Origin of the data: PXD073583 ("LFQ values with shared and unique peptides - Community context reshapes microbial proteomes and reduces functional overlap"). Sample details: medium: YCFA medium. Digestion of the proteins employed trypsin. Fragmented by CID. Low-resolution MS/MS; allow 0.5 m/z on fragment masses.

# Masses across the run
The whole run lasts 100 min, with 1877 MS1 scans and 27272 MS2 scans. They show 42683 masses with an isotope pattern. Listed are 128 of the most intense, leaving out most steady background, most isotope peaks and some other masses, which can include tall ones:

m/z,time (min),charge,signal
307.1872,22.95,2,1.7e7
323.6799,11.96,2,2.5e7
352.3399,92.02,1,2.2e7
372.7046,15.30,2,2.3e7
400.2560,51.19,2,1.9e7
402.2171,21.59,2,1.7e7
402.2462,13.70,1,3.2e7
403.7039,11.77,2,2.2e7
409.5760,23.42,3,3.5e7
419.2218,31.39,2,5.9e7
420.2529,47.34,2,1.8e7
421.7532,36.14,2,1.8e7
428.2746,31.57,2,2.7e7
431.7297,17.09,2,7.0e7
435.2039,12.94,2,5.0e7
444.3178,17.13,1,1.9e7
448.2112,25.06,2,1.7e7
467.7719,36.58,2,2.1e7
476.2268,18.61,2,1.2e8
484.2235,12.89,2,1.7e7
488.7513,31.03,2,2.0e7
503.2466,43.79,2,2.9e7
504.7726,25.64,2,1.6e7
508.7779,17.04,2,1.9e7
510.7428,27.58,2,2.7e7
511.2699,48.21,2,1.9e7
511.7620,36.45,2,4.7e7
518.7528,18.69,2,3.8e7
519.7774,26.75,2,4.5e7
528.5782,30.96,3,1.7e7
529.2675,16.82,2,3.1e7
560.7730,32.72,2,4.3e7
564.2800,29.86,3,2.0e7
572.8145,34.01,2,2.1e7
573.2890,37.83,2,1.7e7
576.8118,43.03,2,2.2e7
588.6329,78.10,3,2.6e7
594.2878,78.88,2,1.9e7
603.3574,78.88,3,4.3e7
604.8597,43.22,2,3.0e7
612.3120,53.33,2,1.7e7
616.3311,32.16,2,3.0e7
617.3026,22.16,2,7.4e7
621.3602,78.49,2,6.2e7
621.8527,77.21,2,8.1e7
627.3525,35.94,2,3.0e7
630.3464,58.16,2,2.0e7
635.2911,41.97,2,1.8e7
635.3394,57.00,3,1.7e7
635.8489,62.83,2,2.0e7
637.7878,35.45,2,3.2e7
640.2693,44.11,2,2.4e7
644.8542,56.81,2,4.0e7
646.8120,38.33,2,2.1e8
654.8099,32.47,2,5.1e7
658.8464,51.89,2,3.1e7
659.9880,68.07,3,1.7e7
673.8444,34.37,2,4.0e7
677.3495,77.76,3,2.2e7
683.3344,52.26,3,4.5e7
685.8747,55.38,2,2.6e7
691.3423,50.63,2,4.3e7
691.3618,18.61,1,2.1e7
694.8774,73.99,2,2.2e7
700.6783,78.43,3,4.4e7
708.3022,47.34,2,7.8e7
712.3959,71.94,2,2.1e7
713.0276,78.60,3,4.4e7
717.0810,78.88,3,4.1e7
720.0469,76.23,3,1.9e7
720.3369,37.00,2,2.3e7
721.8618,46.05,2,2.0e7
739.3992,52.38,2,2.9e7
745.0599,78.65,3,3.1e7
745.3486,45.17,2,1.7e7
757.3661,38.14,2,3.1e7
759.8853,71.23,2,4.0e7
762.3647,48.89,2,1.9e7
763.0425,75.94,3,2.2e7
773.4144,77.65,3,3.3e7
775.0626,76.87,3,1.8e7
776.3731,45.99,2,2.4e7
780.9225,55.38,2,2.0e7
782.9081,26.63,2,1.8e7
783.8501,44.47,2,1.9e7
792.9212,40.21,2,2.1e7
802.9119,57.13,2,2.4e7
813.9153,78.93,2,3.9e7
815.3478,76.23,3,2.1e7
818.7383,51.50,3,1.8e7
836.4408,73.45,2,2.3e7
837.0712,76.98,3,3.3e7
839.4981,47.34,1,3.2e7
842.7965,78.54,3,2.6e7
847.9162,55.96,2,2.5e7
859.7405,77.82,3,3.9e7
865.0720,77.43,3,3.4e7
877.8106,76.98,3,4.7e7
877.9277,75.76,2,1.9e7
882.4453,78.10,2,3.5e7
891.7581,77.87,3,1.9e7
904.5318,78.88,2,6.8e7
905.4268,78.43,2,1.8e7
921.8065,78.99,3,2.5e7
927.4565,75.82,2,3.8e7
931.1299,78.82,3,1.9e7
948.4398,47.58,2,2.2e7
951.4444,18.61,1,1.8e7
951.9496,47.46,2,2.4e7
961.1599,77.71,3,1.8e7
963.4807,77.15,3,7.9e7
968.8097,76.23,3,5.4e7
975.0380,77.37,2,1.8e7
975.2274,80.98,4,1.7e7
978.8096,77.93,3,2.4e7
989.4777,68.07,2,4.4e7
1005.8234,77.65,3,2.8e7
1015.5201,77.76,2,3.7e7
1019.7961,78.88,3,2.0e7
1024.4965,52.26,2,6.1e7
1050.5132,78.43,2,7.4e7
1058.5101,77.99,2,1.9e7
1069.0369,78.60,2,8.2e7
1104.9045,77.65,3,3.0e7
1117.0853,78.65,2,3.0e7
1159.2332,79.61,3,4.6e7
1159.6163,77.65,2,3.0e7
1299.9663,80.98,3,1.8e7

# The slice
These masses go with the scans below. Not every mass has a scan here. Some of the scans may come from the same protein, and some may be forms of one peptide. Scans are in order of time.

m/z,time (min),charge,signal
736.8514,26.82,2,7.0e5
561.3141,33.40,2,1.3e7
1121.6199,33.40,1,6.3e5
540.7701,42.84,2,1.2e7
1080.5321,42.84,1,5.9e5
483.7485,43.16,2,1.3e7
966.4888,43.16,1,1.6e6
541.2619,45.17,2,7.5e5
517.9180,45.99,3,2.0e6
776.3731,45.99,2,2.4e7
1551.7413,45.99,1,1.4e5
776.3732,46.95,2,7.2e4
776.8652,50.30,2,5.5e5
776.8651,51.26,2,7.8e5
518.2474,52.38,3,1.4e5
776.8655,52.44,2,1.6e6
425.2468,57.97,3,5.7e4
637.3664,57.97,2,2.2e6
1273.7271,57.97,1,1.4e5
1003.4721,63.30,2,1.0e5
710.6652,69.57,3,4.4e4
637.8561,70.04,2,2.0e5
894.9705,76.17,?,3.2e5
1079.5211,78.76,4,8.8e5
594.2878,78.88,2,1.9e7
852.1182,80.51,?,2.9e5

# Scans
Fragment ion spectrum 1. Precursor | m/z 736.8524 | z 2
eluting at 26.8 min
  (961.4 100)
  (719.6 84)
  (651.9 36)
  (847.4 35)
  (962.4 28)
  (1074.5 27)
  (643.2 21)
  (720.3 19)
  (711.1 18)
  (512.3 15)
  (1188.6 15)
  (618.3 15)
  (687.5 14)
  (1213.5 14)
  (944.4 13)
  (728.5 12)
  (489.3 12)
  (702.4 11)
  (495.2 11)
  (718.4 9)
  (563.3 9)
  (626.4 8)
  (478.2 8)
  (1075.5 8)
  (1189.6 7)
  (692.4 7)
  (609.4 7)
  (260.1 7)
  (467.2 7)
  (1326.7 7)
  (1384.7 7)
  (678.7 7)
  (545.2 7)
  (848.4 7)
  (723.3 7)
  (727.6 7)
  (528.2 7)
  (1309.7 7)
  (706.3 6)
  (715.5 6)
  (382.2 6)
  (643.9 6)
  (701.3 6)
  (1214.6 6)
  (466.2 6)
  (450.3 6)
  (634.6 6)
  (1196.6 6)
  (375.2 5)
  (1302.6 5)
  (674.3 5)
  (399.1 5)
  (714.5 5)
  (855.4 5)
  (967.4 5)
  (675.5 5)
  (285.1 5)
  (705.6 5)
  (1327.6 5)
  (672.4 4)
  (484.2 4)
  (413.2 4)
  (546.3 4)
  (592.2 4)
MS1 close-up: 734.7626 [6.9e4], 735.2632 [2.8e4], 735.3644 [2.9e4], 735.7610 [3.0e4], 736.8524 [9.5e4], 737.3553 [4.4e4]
Fragment ions: 260.1 [y2 +LK] | 375.2 [y3 +D] | 489.3 [y4 +N] | 618.3 [y5 +E] | 847.4 [y7 +ND] | 961.4 [y8 +N] | 1074.5 [y9 +L] | 1188.6 [y10 +N] | 1302.6 [y11 +N] | 651.9 [y11++] | 687.5 [y12++ +A] | 285.1 [b3 +VAN] | 399.1 [b4 +N] | 512.3 [b5 +L] | 626.4 [b6 +N] | 855.4 [b8 +ND] | 1213.5 [b11 +END] | 1326.7 [b12 +L] | 944.4 [y8-NH3] | 382.2 [b4-NH3] | 495.2 [b5-NH3] | 609.4 [b6-NH3] | 723.3 [b7-NH3] | 967.4 [b9-NH3] | 1196.6 [b11-NH3] | 1309.7 [b12-NH3] | 484.2 [a5] | 848.4 [y7 iso1] | 962.4 [y8 iso1] | 1075.5 [y9 iso1] | 1189.6 [y10 iso1] | 1214.6 [b11 iso1] | 1327.6 [b12 iso1]
Proposed peptide: VANNLNNDENDLK
Reliability: confident, 99%
From: Glycosidase (SAMN02745229_03145, A0A1M6BF83, Butyrivibrio fibrisolvens)

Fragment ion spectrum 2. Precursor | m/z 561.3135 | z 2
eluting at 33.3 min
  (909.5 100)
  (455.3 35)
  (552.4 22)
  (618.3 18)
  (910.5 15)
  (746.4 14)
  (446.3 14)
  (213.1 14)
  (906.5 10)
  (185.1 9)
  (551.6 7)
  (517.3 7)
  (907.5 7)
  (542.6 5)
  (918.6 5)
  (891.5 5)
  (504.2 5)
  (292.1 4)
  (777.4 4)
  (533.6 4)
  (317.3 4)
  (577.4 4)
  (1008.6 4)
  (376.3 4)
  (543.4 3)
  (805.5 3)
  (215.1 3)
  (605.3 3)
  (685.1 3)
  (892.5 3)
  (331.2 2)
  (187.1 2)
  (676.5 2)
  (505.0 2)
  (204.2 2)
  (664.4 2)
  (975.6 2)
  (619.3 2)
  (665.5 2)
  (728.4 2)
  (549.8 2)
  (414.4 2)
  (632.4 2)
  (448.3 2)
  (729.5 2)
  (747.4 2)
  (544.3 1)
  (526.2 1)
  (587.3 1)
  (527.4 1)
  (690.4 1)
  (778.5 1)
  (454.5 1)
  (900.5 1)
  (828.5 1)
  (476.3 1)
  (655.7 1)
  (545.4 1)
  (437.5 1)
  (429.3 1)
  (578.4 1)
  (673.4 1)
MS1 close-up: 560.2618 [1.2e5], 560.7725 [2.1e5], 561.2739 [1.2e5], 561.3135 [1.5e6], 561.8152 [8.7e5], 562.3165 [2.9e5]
Fragment ions: 204.2 [y2 +GK] | 317.3 [y3 +L] | 446.3 [y4 +E] | 517.3 [y5 +A] | 618.3 [y6 +T] | 746.4 [y7 +Q] | 909.5 [y8 +Y] | 455.3 [y8++] | 1008.6 [y9 +V] | 213.1 [b2 +IV] | 376.3 [b3 +Y] | 504.2 [b4 +Q] | 605.3 [b5 +T] | 676.5 [b6 +A] | 805.5 [b7 +E] | 918.6 [b8 +L] | 975.6 [b9 +G] | 187.1 [y2-NH3] | 891.5 [y8-H2O] | 185.1 [a2] | 577.4 [a5] | 777.4 [a7] | 552.4 [prec-H2O++] | 619.3 [y6 iso1] | 747.4 [y7 iso1] | 910.5 [y8 iso1]
Proposed peptide: IVYQTAELGK
Reliability: confident, 99%
From: M18 family aminopeptidase (SAMN02745229_02352, A0A1M5ZKM1, Butyrivibrio fibrisolvens)

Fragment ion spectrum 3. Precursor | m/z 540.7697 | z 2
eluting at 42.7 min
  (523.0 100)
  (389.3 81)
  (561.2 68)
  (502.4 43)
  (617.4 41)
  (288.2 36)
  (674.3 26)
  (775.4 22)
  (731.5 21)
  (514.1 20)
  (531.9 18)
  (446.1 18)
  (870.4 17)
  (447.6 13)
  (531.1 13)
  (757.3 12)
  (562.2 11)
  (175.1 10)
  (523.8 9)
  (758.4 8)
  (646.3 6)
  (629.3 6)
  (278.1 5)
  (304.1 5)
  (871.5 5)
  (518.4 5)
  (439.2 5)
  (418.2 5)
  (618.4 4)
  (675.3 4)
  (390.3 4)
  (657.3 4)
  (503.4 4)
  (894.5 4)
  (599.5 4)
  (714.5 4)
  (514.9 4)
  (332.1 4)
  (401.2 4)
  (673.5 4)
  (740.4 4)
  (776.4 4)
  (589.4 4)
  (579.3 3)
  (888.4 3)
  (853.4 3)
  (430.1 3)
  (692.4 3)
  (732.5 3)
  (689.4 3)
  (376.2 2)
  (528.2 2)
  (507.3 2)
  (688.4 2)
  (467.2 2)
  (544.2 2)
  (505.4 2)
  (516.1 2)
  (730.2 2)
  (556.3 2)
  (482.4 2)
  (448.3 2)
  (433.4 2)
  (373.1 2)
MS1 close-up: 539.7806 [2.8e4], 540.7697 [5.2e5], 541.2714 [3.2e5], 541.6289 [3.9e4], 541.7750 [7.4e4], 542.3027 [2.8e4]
Fragment ions: 175.1 [y1 +R] | 288.2 [y2 +L] | 389.3 [y3 +T] | 502.4 [y4 +L] | 617.4 [y5 +D] | 731.5 [y6 +N] | 894.5 [y7 +Y] | 447.6 [y7++] | 579.3 [b5] | 692.4 [b6 +L] | 332.1 [b3-H2O] | 446.1 [b4-H2O] | 561.2 [b5-H2O] | 674.3 [b6-H2O] | 775.4 [b7-H2O] | 888.4 [b8-H2O] | 531.9 [prec-H2O++] | 390.3 [y3 iso1] | 503.4 [y4 iso1] | 618.4 [y5 iso1] | 732.5 [y6 iso1]
Proposed peptide: EGYNDLTLR
Reliability: confident, 99%
From: M18 family aminopeptidase (SAMN02745229_02352, A0A1M5ZKM1, Butyrivibrio fibrisolvens)

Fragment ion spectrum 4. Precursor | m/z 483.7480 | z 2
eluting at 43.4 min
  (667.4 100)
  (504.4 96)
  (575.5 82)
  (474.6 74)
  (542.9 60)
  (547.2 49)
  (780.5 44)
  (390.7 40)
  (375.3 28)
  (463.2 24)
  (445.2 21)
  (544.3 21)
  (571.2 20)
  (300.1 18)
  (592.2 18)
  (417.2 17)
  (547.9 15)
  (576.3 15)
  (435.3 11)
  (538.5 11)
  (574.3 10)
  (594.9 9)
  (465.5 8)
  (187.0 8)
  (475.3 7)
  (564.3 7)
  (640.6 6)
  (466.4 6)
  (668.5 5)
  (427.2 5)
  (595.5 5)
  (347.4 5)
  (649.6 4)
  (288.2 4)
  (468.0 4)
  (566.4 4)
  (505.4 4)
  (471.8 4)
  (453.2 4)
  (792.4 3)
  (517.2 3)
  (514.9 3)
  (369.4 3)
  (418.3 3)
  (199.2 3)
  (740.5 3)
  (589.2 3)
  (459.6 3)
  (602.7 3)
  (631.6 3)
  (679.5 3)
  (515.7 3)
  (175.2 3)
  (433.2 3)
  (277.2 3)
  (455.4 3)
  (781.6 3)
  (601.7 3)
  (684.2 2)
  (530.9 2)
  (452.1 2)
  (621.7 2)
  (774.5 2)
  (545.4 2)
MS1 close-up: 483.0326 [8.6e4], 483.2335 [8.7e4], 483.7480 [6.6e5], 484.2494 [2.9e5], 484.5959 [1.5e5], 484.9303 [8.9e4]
Fragment ions: 175.2 [y1 +R] | 288.2 [y2 +L] | 375.3 [y3 +S] | 504.4 [y4 +E] | 667.4 [y5 +Y] | 780.5 [y6 +L] | 390.7 [y6++] | 187.0 [b2 +AD] | 300.1 [b3 +L] | 463.2 [b4 +Y] | 592.2 [b5 +E] | 792.4 [b7 +SL] | 445.2 [b4-H2O] | 574.3 [b5-H2O] | 774.5 [b7-H2O] | 435.3 [a4] | 474.6 [prec-H2O++] | 505.4 [y4 iso1] | 668.5 [y5 iso1] | 781.6 [y6 iso1]
Proposed peptide: ADLYESLR
Reliability: confident, 99%
From: M18 family aminopeptidase (SAMN02745229_02352, A0A1M5ZKM1, Butyrivibrio fibrisolvens)

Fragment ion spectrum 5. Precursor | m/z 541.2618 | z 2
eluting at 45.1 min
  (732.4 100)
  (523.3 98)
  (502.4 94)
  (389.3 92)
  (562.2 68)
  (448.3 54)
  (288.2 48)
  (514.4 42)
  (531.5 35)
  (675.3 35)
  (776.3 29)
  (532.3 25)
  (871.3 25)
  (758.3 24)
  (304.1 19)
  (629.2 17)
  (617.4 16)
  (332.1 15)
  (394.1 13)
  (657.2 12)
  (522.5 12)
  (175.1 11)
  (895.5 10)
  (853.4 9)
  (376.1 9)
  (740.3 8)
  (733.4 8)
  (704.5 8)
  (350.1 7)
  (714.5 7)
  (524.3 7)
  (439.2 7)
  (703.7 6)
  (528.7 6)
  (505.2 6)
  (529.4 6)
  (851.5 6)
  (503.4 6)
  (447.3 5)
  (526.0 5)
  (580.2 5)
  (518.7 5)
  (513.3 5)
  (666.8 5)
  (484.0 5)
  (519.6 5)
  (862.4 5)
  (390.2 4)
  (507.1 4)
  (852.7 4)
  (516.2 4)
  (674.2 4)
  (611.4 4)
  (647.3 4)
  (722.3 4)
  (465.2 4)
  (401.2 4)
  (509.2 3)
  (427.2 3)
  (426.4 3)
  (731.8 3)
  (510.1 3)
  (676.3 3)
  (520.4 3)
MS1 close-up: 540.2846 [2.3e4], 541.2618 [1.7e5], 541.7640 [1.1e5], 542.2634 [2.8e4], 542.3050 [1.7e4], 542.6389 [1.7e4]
Compared with scan 3, this peptide measures about 0.98 Da heavier. Shared peaks include scan 3's y1, y2, y3, y4 and y5.
Fragment ions: 175.1 [y1 +R] | 288.2 [y2 +L] | 389.3 [y3 +T] | 502.4 [y4 +L] | 617.4 [y5 +D] | 732.4 [y6 +N[Deamidated]] | 895.5 [y7 +Y] | 448.3 [y7++] | 350.1 [b3 +EGY] | 465.2 [b4 +N[Deamidated]] | 580.2 [b5 +D] | 714.5 [y6-H2O] | 332.1 [b3-H2O] | 447.3 [b4-H2O] | 562.2 [b5-H2O] | 675.3 [b6-H2O] | 776.3 [b7-H2O] | 390.2 [y3 iso1] | 503.4 [y4 iso1] | 733.4 [y6 iso1]
Proposed peptide: EGYN[Deamidated]DLTLR
Reliability: confident, 99%
From: M18 family aminopeptidase (SAMN02745229_02352, A0A1M5ZKM1, Butyrivibrio fibrisolvens)

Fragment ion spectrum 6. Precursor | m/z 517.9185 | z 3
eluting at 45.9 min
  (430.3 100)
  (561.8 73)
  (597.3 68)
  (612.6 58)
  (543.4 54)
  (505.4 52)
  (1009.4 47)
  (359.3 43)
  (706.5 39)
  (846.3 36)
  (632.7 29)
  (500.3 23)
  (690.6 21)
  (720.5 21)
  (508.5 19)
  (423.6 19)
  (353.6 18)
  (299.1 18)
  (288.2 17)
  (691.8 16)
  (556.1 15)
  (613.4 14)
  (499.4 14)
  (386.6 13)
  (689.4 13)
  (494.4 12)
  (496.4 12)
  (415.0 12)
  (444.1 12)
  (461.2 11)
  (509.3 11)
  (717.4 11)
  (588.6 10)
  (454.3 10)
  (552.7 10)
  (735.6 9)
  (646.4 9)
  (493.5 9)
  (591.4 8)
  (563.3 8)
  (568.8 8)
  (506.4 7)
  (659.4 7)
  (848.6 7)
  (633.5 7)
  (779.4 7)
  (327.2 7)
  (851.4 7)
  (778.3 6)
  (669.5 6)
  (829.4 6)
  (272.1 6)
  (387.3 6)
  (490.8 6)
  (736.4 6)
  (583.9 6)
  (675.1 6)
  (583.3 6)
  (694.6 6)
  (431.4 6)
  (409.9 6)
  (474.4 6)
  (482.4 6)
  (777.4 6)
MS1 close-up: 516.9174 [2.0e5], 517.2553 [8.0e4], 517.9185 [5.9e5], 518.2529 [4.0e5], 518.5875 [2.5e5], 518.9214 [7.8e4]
Fragment ions: 288.2 [y2 +IR] | 430.3 [y4 +AA] | 543.4 [y5 +L] | 706.5 [y6 +Y] | 461.2 [b5] | 646.4 [b7 +AN] | 717.4 [b8 +A] | 846.3 [b9 +E] | 423.6 [b9++] | 1009.4 [b10 +Y] | 505.4 [b10++] | 561.8 [b11++ +L] | 597.3 [b12++ +A] | 632.7 [b13++ +A] | 496.4 [b10-H2O++] | 552.7 [b11-H2O++] | 359.3 [y3 or b8++] | 689.4 [b14++ or y6-NH3] | 431.4 [y4 iso1]
Proposed peptide: SGSNDANAEYLAAIR
Reliability: confident, 99%
From: M18 family aminopeptidase (SAMN02745229_02352, A0A1M5ZKM1, Butyrivibrio fibrisolvens)

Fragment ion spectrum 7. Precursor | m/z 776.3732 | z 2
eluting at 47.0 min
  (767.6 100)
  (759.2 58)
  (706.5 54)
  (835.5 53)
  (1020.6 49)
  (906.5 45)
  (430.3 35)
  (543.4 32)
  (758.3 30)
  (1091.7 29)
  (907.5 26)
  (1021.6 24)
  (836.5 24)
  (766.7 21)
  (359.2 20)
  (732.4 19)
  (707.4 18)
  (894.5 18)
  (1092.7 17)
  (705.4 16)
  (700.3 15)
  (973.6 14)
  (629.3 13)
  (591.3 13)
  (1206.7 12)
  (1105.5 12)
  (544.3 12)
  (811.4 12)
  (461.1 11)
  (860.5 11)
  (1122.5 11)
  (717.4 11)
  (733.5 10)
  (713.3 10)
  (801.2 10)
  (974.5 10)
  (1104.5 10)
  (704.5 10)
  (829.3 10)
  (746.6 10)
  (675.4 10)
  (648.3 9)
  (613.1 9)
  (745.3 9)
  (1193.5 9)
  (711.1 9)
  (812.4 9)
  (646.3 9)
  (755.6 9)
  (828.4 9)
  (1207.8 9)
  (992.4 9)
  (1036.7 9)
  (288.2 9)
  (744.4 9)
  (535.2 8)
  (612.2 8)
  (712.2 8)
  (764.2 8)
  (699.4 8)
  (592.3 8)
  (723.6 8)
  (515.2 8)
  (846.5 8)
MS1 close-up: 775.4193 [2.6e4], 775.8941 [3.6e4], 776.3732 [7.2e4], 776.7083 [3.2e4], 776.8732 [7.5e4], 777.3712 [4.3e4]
The same neutral mass as scan 6, at another charge. The peaks in common include scan 6's b5, b7, b8, y2, y4, y5 and y6.
Fragment ions: 288.2 [y2 +IR] | 359.2 [y3 +A] | 430.3 [y4 +A] | 543.4 [y5 +L] | 706.5 [y6 +Y] | 835.5 [y7 +E] | 906.5 [y8 +A] | 1020.6 [y9 +N] | 1091.7 [y10 +A] | 1206.7 [y11 +D] | 704.5 [y13++ +SN] | 461.1 [b5] | 646.3 [b7 +AN] | 717.4 [b8 +A] | 1122.5 [b11 +EYL] | 1193.5 [b12 +A] | 515.2 [b6-NH3] | 629.3 [b7-NH3] | 699.4 [b8-H2O] | 700.3 [b8-NH3] | 828.4 [b9-H2O] | 829.3 [b9-NH3] | 992.4 [b10-NH3] | 1104.5 [b11-H2O] | 1105.5 [b11-NH3] | 767.6 [prec-H2O++] | 544.3 [y5 iso1] | 707.4 [y6 iso1] | 836.5 [y7 iso1] | 907.5 [y8 iso1] | 1021.6 [y9 iso1] | 1092.7 [y10 iso1] | 1207.8 [y11 iso1]
Proposed peptide: SGSNDANAEYLAAIR
Reliability: confident, 99%
From: M18 family aminopeptidase (SAMN02745229_02352, A0A1M5ZKM1, Butyrivibrio fibrisolvens)

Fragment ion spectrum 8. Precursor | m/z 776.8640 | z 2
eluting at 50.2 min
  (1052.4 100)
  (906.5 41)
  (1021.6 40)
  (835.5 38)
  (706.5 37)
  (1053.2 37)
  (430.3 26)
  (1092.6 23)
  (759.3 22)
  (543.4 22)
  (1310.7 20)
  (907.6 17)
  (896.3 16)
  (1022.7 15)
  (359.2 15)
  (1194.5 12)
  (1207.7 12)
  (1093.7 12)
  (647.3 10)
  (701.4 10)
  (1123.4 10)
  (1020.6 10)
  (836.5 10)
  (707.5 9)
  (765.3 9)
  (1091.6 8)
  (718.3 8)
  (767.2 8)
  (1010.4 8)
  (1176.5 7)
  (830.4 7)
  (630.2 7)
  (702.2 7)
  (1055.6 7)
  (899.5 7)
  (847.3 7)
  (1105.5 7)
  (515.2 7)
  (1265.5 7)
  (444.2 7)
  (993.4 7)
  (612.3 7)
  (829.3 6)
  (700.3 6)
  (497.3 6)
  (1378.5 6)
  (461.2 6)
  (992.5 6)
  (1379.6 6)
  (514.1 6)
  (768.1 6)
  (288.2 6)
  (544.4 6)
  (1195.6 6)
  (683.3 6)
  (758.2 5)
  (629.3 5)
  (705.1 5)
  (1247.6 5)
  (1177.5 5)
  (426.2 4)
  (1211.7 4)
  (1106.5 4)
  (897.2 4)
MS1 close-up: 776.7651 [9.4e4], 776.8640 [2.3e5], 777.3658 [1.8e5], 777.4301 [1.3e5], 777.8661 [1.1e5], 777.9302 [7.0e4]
Compared with scan 6, the neutral mass is about 0.98 Da heavier. Shared peaks include that scan's b5, y2, y4, y5 and y6.
Fragment ions: 288.2 [y2 +IR] | 359.2 [y3 +A] | 430.3 [y4 +A] | 543.4 [y5 +L] | 706.5 [y6 +Y] | 835.5 [y7 +E] | 906.5 [y8 +A] | 1021.6 [y9 +N[Deamidated]] | 1092.6 [y10 +A] | 1207.7 [y11 +D] | 705.1 [y13++ +SN] | 461.2 [b5] | 647.3 [b7 +AN[Deamidated]] | 718.3 [b8 +A] | 847.3 [b9 +E] | 1010.4 [b10 +Y] | 1123.4 [b11 +L] | 1194.5 [b12 +A] | 1265.5 [b13 +A] | 444.2 [b5-NH3] | 514.1 [b6-H2O] | 515.2 [b6-NH3] | 629.3 [b7-H2O] | 630.2 [b7-NH3] | 700.3 [b8-H2O] | 829.3 [b9-H2O] | 830.4 [b9-NH3] | 992.5 [b10-H2O] | 993.4 [b10-NH3] | 1105.5 [b11-H2O] | 1176.5 [b12-H2O] | 1247.6 [b13-H2O] | 544.4 [y5 iso1] | 707.5 [y6 iso1] | 836.5 [y7 iso1] | 907.6 [y8 iso1] | 1022.7 [y9 iso1] | 1093.7 [y10 iso1] | 1195.6 [b12 iso1]
Proposed peptide: SGSNDAN[Deamidated]AEYLAAIR
Reliability: confident, 98%
From: M18 family aminopeptidase (SAMN02745229_02352, A0A1M5ZKM1, Butyrivibrio fibrisolvens)

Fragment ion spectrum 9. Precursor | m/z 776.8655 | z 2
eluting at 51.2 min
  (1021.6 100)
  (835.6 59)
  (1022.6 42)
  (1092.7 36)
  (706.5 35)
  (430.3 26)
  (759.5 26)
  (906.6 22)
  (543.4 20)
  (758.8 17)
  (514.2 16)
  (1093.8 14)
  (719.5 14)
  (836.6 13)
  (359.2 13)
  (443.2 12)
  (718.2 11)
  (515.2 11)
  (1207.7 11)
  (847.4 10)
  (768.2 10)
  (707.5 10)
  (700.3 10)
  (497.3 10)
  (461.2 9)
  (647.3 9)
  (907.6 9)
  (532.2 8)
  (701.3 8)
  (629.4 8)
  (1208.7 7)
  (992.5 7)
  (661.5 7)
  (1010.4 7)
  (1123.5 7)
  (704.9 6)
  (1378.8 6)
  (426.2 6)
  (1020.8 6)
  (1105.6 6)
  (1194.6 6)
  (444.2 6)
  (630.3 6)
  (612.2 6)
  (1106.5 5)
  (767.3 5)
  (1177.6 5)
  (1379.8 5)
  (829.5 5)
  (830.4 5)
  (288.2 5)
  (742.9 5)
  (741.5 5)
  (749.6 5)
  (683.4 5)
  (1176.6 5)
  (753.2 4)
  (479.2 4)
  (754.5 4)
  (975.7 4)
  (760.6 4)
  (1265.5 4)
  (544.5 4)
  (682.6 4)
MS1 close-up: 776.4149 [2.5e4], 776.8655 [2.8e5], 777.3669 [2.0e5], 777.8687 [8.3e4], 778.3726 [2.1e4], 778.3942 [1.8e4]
Same precursor as scan 8. Shared peaks include scan 8's y5, y6, y7, y8, y9, y10, y11 and y13++.
Fragment ions: 288.2 [y2 +IR] | 359.2 [y3 +A] | 430.3 [y4 +A] | 543.4 [y5 +L] | 706.5 [y6 +Y] | 835.6 [y7 +E] | 906.6 [y8 +A] | 1021.6 [y9 +N[Deamidated]] | 1092.7 [y10 +A] | 1207.7 [y11 +D] | 661.5 [y12++ +N] | 704.9 [y13++ +S] | 461.2 [b5] | 532.2 [b6 +A] | 647.3 [b7 +N[Deamidated]] | 718.2 [b8 +A] | 847.4 [b9 +E] | 1010.4 [b10 +Y] | 1123.5 [b11 +L] | 1194.6 [b12 +A] | 1265.5 [b13 +A] | 1378.8 [b14 +I] | 443.2 [b5-H2O] | 514.2 [b6-H2O] | 629.4 [b7-H2O] | 700.3 [b8-H2O] | 992.5 [b10-H2O] | 1105.6 [b11-H2O] | 1176.6 [b12-H2O] | 1177.6 [b12-NH3] | 768.2 [prec-H2O++] | 544.5 [y5 iso1] | 707.5 [y6 iso1] | 836.6 [y7 iso1] | 907.6 [y8 iso1] | 1022.6 [y9 iso1] | 1093.8 [y10 iso1] | 1208.7 [y11 iso1] | 1379.8 [b14 iso1]
Proposed peptide: SGSNDAN[Deamidated]AEYLAAIR
Reliability: confident, 99%
From: M18 family aminopeptidase (SAMN02745229_02352, A0A1M5ZKM1, Butyrivibrio fibrisolvens)

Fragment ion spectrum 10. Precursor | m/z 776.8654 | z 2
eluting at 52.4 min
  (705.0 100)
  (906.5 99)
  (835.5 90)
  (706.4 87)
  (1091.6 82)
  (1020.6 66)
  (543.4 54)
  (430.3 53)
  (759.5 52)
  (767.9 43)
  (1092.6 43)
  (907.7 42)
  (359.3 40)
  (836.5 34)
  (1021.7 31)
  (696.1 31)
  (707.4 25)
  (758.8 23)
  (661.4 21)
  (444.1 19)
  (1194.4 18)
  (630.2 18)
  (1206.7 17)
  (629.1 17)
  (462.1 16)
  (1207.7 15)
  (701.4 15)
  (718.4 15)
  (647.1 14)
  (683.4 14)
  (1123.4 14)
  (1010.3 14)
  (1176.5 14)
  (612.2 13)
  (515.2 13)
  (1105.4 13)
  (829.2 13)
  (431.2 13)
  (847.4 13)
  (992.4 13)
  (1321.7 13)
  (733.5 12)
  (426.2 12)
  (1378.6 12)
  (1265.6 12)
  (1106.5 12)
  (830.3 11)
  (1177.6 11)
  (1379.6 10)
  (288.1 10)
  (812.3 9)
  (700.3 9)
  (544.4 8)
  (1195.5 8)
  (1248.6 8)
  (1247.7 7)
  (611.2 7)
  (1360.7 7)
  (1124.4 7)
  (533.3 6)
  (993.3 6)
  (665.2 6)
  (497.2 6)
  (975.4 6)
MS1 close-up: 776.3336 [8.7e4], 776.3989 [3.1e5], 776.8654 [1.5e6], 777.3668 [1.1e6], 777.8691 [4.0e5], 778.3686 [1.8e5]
The same precursor as scan 9. A modification may sit on another residue here, which would move the fragments between the two sites. Recurring here: scan 9's y3, y4, y5, y6, y7, y8, y12++ and y13++.
Fragment ions: 288.1 [y2 +IR] | 359.3 [y3 +A] | 430.3 [y4 +A] | 543.4 [y5 +L] | 706.4 [y6 +Y] | 835.5 [y7 +E] | 906.5 [y8 +A] | 1020.6 [y9 +N] | 1091.6 [y10 +A] | 1206.7 [y11 +D] | 1321.7 [y12 +N[Deamidated]] | 661.4 [y12++] | 705.0 [y13++ +S] | 733.5 [y14++ +G] | 462.1 [b5] | 533.3 [b6 +A] | 647.1 [b7 +N] | 718.4 [b8 +A] | 847.4 [b9 +E] | 1010.3 [b10 +Y] | 1123.4 [b11 +L] | 1194.4 [b12 +A] | 1265.6 [b13 +A] | 1378.6 [b14 +I] | 444.1 [b5-H2O] | 515.2 [b6-H2O] | 630.2 [b7-NH3] | 700.3 [b8-H2O] | 992.4 [b10-H2O] | 1105.4 [b11-H2O] | 1176.5 [b12-H2O] | 1247.7 [b13-H2O] | 1248.6 [b13-NH3] | 1360.7 [b14-H2O] | 767.9 [prec-H2O++] | 431.2 [y4 iso1] | 544.4 [y5 iso1] | 707.4 [y6 iso1] | 836.5 [y7 iso1] | 907.7 [y8 iso1] | 1021.7 [y9 iso1] | 1092.6 [y10 iso1] | 1106.5 [b11-H2O iso1] | 1124.4 [b11 iso1] | 1177.6 [b12-H2O iso1] | 1195.5 [b12 iso1] | 1207.7 [y11 iso1] | 1379.6 [b14 iso1]
Proposed peptide: SGSN[Deamidated]DANAEYLAAIR
Reliability: fairly confident, 95%
From: M18 family aminopeptidase (SAMN02745229_02352, A0A1M5ZKM1, Butyrivibrio fibrisolvens)

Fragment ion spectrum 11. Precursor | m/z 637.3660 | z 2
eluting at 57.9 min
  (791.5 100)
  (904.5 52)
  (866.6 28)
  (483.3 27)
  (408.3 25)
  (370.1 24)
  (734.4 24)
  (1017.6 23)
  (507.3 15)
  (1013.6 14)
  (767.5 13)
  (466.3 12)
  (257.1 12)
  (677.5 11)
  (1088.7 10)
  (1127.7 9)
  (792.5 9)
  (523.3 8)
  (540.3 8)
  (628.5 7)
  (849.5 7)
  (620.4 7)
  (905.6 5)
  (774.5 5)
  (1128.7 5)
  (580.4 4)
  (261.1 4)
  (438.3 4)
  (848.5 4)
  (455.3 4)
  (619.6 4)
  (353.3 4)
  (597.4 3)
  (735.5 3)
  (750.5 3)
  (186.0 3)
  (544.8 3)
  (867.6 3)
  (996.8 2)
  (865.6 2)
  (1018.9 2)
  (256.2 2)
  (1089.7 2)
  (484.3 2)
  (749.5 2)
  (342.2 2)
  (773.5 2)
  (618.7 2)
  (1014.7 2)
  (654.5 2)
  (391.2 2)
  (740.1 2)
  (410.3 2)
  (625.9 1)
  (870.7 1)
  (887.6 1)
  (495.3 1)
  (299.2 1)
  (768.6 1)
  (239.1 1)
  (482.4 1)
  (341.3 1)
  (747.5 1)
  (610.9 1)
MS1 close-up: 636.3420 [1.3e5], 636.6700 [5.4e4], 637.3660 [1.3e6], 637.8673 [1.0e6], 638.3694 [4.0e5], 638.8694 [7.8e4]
Fragment ions: 261.1 [y2 +NK] | 408.3 [y3 +F] | 507.3 [y4 +V] | 620.4 [y5 +L] | 677.5 [y6 +G] | 734.4 [y7 +G] | 791.5 [y8 +G] | 904.5 [y9 +L] | 1017.6 [y10 +L] | 1088.7 [y11 +A] | 544.8 [y11++] | 186.0 [b2 +NA] | 257.1 [b3 +A] | 370.1 [b4 +L] | 483.3 [b5 +L] | 540.3 [b6 +G] | 597.4 [b7 +G] | 767.5 [b9 +GL] | 866.6 [b10 +V] | 1013.6 [b11 +F] | 1127.7 [b12 +N] | 774.5 [y8-NH3] | 353.3 [b4-NH3] | 466.3 [b5-NH3] | 523.3 [b6-NH3] | 750.5 [b9-NH3] | 848.5 [b10-H2O] | 849.5 [b10-NH3] | 455.3 [a5] | 628.5 [prec-H2O++] | 484.3 [b5 iso1] | 735.5 [y7 iso1] | 768.6 [b9 iso1] | 792.5 [y8 iso1] | 867.6 [b10 iso1] | 905.6 [y9 iso1] | 1014.7 [b11 iso1] | 1089.7 [y11 iso1] | 1128.7 [b12 iso1]
Proposed peptide: NAALLGGGLVFNK
Reliability: confident, 99%
From: M18 family aminopeptidase (SAMN02745229_02352, A0A1M5ZKM1, Butyrivibrio fibrisolvens)

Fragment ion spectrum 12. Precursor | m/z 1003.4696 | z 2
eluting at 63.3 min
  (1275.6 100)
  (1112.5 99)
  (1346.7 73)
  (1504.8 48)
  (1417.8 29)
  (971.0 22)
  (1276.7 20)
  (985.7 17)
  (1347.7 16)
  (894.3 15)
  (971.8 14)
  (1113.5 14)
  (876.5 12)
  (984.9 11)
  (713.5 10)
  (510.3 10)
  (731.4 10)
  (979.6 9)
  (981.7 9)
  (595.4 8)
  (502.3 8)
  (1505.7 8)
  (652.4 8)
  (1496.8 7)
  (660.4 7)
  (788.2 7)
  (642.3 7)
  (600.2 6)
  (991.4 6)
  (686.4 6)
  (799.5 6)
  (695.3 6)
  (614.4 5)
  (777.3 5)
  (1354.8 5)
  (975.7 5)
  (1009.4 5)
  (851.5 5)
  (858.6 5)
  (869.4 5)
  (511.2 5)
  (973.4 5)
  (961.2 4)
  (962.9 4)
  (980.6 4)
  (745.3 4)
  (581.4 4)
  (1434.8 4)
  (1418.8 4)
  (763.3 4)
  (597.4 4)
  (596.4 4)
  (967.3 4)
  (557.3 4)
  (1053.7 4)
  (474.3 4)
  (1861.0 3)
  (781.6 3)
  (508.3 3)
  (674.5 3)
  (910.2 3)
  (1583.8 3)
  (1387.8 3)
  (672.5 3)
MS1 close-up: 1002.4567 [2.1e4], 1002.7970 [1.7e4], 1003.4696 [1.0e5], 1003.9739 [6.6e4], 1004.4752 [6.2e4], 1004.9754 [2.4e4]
Fragment ions: 510.3 [y4] | 581.4 [y5 +A] | 652.4 [y6 +A] | 799.5 [y7 +F] | 1112.5 [y10 +DPT] | 1275.6 [y11 +Y] | 1346.7 [y12 +A] | 1417.8 [y13 +A] | 1504.8 [y14 +S] | 502.3 [b5] | 660.4 [b7 +SA] | 731.4 [b8 +A] | 1009.4 [b10 +YD] | 1354.8 [b13 +PTF] | 1496.8 [b15 +AA] | 1583.8 [b16 +S] | 979.6 [y9-H2O] | 642.3 [b7-H2O] | 713.5 [b8-H2O] | 876.5 [b9-H2O] | 991.4 [b10-H2O] | 474.3 [a5] | 1113.5 [y10 iso1] | 1276.7 [y11 iso1] | 1347.7 [y12 iso1] | 1418.8 [y13 iso1] | 1505.7 [y14 iso1]
Proposed peptide: LSSDVSAAYDPTFAASFEK
Reliability: confident, 99%
From: M18 family aminopeptidase (SAMN02745229_02352, A0A1M5ZKM1, Butyrivibrio fibrisolvens)

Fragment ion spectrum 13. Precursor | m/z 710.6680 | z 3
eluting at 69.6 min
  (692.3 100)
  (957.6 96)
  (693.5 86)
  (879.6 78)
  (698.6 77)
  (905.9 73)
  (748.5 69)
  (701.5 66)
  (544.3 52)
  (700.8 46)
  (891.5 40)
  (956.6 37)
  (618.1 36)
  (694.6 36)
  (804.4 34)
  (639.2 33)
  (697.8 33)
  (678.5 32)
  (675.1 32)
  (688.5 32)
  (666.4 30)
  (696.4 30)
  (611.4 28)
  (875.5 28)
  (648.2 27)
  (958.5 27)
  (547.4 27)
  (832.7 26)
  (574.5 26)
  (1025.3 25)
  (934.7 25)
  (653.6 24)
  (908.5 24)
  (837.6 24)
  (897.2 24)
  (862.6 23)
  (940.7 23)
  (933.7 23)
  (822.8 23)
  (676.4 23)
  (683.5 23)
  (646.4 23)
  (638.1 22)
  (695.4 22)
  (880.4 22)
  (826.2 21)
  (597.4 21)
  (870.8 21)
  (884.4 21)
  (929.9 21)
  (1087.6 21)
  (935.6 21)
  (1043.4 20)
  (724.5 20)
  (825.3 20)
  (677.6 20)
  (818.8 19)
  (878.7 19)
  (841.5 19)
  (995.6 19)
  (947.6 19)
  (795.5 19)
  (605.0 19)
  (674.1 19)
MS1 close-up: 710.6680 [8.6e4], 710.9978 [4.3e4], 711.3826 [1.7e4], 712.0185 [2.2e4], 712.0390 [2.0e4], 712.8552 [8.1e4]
Fragment ions: 547.4 [y5] | 676.4 [y6 +E] | 804.4 [y8 +GA] | 891.5 [y9 +S] | 1087.6 [y11 +PV] | 544.3 [y11++] | 618.1 [y12++ +F] | 675.1 [y13++ +N] | 748.5 [y14++ +F] | 905.9 [y17++ +PSM] | 956.6 [y18++ +T] | 1043.4 [b9] | 692.3 [b13++]
Proposed peptide: SMTPSMFNFPVSGAEGTIEK
Reliability: confident, 99%
From: Glycosidase (SAMN02745229_03145, A0A1M6BF83, Butyrivibrio fibrisolvens)

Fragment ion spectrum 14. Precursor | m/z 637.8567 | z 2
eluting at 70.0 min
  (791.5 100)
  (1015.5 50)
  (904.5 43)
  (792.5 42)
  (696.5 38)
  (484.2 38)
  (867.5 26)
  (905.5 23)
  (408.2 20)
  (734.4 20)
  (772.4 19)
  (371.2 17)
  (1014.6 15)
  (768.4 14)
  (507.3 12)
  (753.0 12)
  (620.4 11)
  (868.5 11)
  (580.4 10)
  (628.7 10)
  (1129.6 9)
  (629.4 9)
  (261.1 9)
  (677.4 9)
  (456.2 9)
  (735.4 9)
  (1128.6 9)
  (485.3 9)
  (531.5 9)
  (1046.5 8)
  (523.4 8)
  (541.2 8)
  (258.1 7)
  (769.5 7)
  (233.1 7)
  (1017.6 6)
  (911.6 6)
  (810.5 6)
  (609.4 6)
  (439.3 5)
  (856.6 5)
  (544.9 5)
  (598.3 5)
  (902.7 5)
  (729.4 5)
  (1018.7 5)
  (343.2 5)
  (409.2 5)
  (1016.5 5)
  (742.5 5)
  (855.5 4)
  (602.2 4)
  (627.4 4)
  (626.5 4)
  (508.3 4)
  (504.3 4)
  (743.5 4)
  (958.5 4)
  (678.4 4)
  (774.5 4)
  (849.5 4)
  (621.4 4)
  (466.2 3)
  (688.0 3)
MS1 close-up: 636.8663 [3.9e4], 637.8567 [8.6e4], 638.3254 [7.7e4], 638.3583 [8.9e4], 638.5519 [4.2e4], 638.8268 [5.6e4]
Compared with scan 11, the neutral mass is about 0.98 Da heavier. Shared peaks include scan 11's y4, y5, y6, y7, y8, y9, y10 and y11++.
Fragment ions: 261.1 [y2 +NK] | 408.2 [y3 +F] | 507.3 [y4 +V] | 620.4 [y5 +L] | 677.4 [y6 +G] | 734.4 [y7 +G] | 791.5 [y8 +G] | 904.5 [y9 +L] | 1017.6 [y10 +L] | 544.9 [y11++ +A] | 258.1 [b3 +N[Deamidated]AA] | 371.2 [b4 +L] | 484.2 [b5 +L] | 541.2 [b6 +G] | 598.3 [b7 +G] | 768.4 [b9 +GL] | 867.5 [b10 +V] | 1014.6 [b11 +F] | 1128.6 [b12 +N] | 774.5 [y8-NH3] | 466.2 [b5-H2O] | 523.4 [b6-H2O] | 849.5 [b10-H2O] | 343.2 [a4] | 456.2 [a5] | 627.4 [a8] | 580.4 [y12++ or b7-H2O] | 628.7 [prec-H2O++] | 409.2 [y3 iso1] | 485.3 [b5 iso1] | 508.3 [y4 iso1] | 621.4 [y5 iso1] | 678.4 [y6 iso1] | 735.4 [y7 iso1] | 769.5 [b9 iso1] | 792.5 [y8 iso1] | 868.5 [b10 iso1] | 905.5 [y9 iso1] | 1018.7 [y10 iso1]
Proposed peptide: N[Deamidated]AALLGGGLVFNK
Reliability: confident, 99%
From: M18 family aminopeptidase (SAMN02745229_02352, A0A1M5ZKM1, Butyrivibrio fibrisolvens)

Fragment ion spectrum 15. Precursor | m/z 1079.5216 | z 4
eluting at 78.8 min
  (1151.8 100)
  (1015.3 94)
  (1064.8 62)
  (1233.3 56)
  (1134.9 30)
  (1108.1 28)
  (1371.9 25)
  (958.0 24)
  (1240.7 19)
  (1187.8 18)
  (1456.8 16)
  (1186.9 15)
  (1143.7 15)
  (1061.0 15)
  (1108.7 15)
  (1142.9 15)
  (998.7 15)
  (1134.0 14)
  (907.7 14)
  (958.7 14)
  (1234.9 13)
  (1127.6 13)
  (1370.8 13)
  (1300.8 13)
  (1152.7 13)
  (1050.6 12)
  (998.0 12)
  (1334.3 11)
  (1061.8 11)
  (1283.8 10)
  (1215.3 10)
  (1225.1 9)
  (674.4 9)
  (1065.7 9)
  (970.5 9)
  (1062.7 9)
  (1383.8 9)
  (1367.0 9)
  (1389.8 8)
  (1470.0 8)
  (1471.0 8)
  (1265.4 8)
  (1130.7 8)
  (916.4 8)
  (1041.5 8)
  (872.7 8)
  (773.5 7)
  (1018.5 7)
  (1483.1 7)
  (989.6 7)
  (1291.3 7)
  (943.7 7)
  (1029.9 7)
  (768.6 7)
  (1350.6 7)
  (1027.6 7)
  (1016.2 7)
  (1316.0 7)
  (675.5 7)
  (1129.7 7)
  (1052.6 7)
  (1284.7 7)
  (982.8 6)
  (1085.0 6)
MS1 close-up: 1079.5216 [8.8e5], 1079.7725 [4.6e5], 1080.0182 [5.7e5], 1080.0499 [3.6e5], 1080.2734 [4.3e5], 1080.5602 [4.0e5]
Fragment ions: 1129.7 [y9] | 958.0 [y16++] | 1015.3 [y17++ +N] | 1064.8 [y18++ +V] | 1108.1 [y19++ +S] | 1151.8 [y20++ +S] | 1233.3 [y21++ +Y] | 1283.8 [y22++ +T] | 1334.3 [y23++ +T] | 1300.8 [y34+++] | 1127.6 [b12] | 1240.7 [b13 +I] | 1050.6 [b20++] | 1143.7 [b22++ +SV] | 998.0 [b19-H2O++] | 1041.5 [b20-H2O++] | 1085.0 [b21-H2O++]
Proposed peptide: GQTGADSLVNALIDYETTYSSVNPEYIDAPFLTNHDQVR selected as M+1
Reliability: fairly confident, 85%
From: Glycosidase (SAMN02745229_03145, A0A1M6BF83, Butyrivibrio fibrisolvens)

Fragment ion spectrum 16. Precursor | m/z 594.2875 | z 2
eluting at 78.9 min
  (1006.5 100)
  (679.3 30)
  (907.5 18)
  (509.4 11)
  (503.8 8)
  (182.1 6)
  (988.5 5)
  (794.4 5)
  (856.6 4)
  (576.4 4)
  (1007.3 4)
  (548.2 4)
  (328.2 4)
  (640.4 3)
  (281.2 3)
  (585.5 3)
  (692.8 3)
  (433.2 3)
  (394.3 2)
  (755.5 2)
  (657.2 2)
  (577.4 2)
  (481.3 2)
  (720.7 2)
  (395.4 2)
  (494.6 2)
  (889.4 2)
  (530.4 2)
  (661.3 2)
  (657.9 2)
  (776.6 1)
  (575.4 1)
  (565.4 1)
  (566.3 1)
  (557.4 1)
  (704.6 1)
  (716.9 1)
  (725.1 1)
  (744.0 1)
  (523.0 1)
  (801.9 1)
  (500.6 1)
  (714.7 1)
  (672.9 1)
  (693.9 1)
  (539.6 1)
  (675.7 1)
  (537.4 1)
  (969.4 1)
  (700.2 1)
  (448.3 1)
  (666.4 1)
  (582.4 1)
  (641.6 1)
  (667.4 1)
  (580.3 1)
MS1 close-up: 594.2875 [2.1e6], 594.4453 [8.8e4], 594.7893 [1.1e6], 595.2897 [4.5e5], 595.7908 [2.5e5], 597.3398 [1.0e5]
Fragment ions: 182.1 [y1 +Y] | 281.2 [y2 +V] | 394.3 [y3 +L] | 509.4 [y4 +D] | 640.4 [y5 +M] | 755.5 [y6 +D] | 856.6 [y7 +T] | 433.2 [b4] | 548.2 [b5 +D] | 679.3 [b6 +M] | 794.4 [b7 +D] | 907.5 [b8 +L] | 1006.5 [b9 +V] | 988.5 [b9-H2O] | 585.5 [prec-H2O++] | 1007.3 [b9 iso1]
Proposed peptide: AFLTDMDLVY
Reliability: confident, 99%
From: M18 family aminopeptidase (SAMN02745229_02352, A0A1M5ZKM1, Butyrivibrio fibrisolvens)

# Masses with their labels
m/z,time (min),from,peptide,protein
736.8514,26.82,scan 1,VANNLNNDENDLK,Glycosidase (A0A1M6BF83)
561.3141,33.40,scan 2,IVYQTAELGK,M18 family aminopeptidase (A0A1M5ZKM1)
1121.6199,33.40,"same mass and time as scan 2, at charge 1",IVYQTAELGK,M18 family aminopeptidase (A0A1M5ZKM1)
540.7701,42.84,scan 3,EGYNDLTLR,M18 family aminopeptidase (A0A1M5ZKM1)
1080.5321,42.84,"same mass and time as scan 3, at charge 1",EGYNDLTLR,M18 family aminopeptidase (A0A1M5ZKM1)
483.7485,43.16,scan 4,ADLYESLR,M18 family aminopeptidase (A0A1M5ZKM1)
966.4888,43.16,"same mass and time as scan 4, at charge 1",ADLYESLR,M18 family aminopeptidase (A0A1M5ZKM1)
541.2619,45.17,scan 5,EGYN[Deamidated]DLTLR,M18 family aminopeptidase (A0A1M5ZKM1)
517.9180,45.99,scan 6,SGSNDANAEYLAAIR,M18 family aminopeptidase (A0A1M5ZKM1)
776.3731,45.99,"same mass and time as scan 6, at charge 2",SGSNDANAEYLAAIR,M18 family aminopeptidase (A0A1M5ZKM1)
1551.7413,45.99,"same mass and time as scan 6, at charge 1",SGSNDANAEYLAAIR,M18 family aminopeptidase (A0A1M5ZKM1)
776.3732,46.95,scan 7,SGSNDANAEYLAAIR,M18 family aminopeptidase (A0A1M5ZKM1)
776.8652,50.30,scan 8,SGSNDAN[Deamidated]AEYLAAIR,M18 family aminopeptidase (A0A1M5ZKM1)
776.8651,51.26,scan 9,SGSNDAN[Deamidated]AEYLAAIR,M18 family aminopeptidase (A0A1M5ZKM1)
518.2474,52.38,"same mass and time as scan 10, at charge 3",SGSN[Deamidated]DANAEYLAAIR,M18 family aminopeptidase (A0A1M5ZKM1)
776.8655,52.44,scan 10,SGSN[Deamidated]DANAEYLAAIR,M18 family aminopeptidase (A0A1M5ZKM1)
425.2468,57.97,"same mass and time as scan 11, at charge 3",NAALLGGGLVFNK,M18 family aminopeptidase (A0A1M5ZKM1)
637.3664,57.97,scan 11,NAALLGGGLVFNK,M18 family aminopeptidase (A0A1M5ZKM1)
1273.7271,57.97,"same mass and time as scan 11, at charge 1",NAALLGGGLVFNK,M18 family aminopeptidase (A0A1M5ZKM1)
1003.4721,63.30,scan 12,LSSDVSAAYDPTFAASFEK,M18 family aminopeptidase (A0A1M5ZKM1)
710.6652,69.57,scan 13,SMTPSMFNFPVSGAEGTIEK,Glycosidase (A0A1M6BF83)
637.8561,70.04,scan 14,N[Deamidated]AALLGGGLVFNK,M18 family aminopeptidase (A0A1M5ZKM1)
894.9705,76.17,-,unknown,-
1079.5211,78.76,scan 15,GQTGADSLVNALIDYETTYSSVNPEYIDAPFLTNHDQVR selected as M+1,Glycosidase (A0A1M6BF83)
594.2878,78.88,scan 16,AFLTDMDLVY,M18 family aminopeptidase (A0A1M5ZKM1)
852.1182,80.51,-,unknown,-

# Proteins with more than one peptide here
- Scans 1, 13 and 15: 3 peptides of Glycosidase (SAMN02745229_03145, A0A1M6BF83, Butyrivibrio fibrisolvens). These scans cover residues 285-304 and 308-359 of its 545 residues.
- Scans 2, 3, 4, 5, 6, 7, 8, 9, 10, 11, 12, 14 and 16: 7 peptides of M18 family aminopeptidase (SAMN02745229_02352, A0A1M5ZKM1, Butyrivibrio fibrisolvens). These scans cover residues 349-357, 366-384, 386-398, 406-420, 428-437, 477-484 and 488-497 of its 497 residues.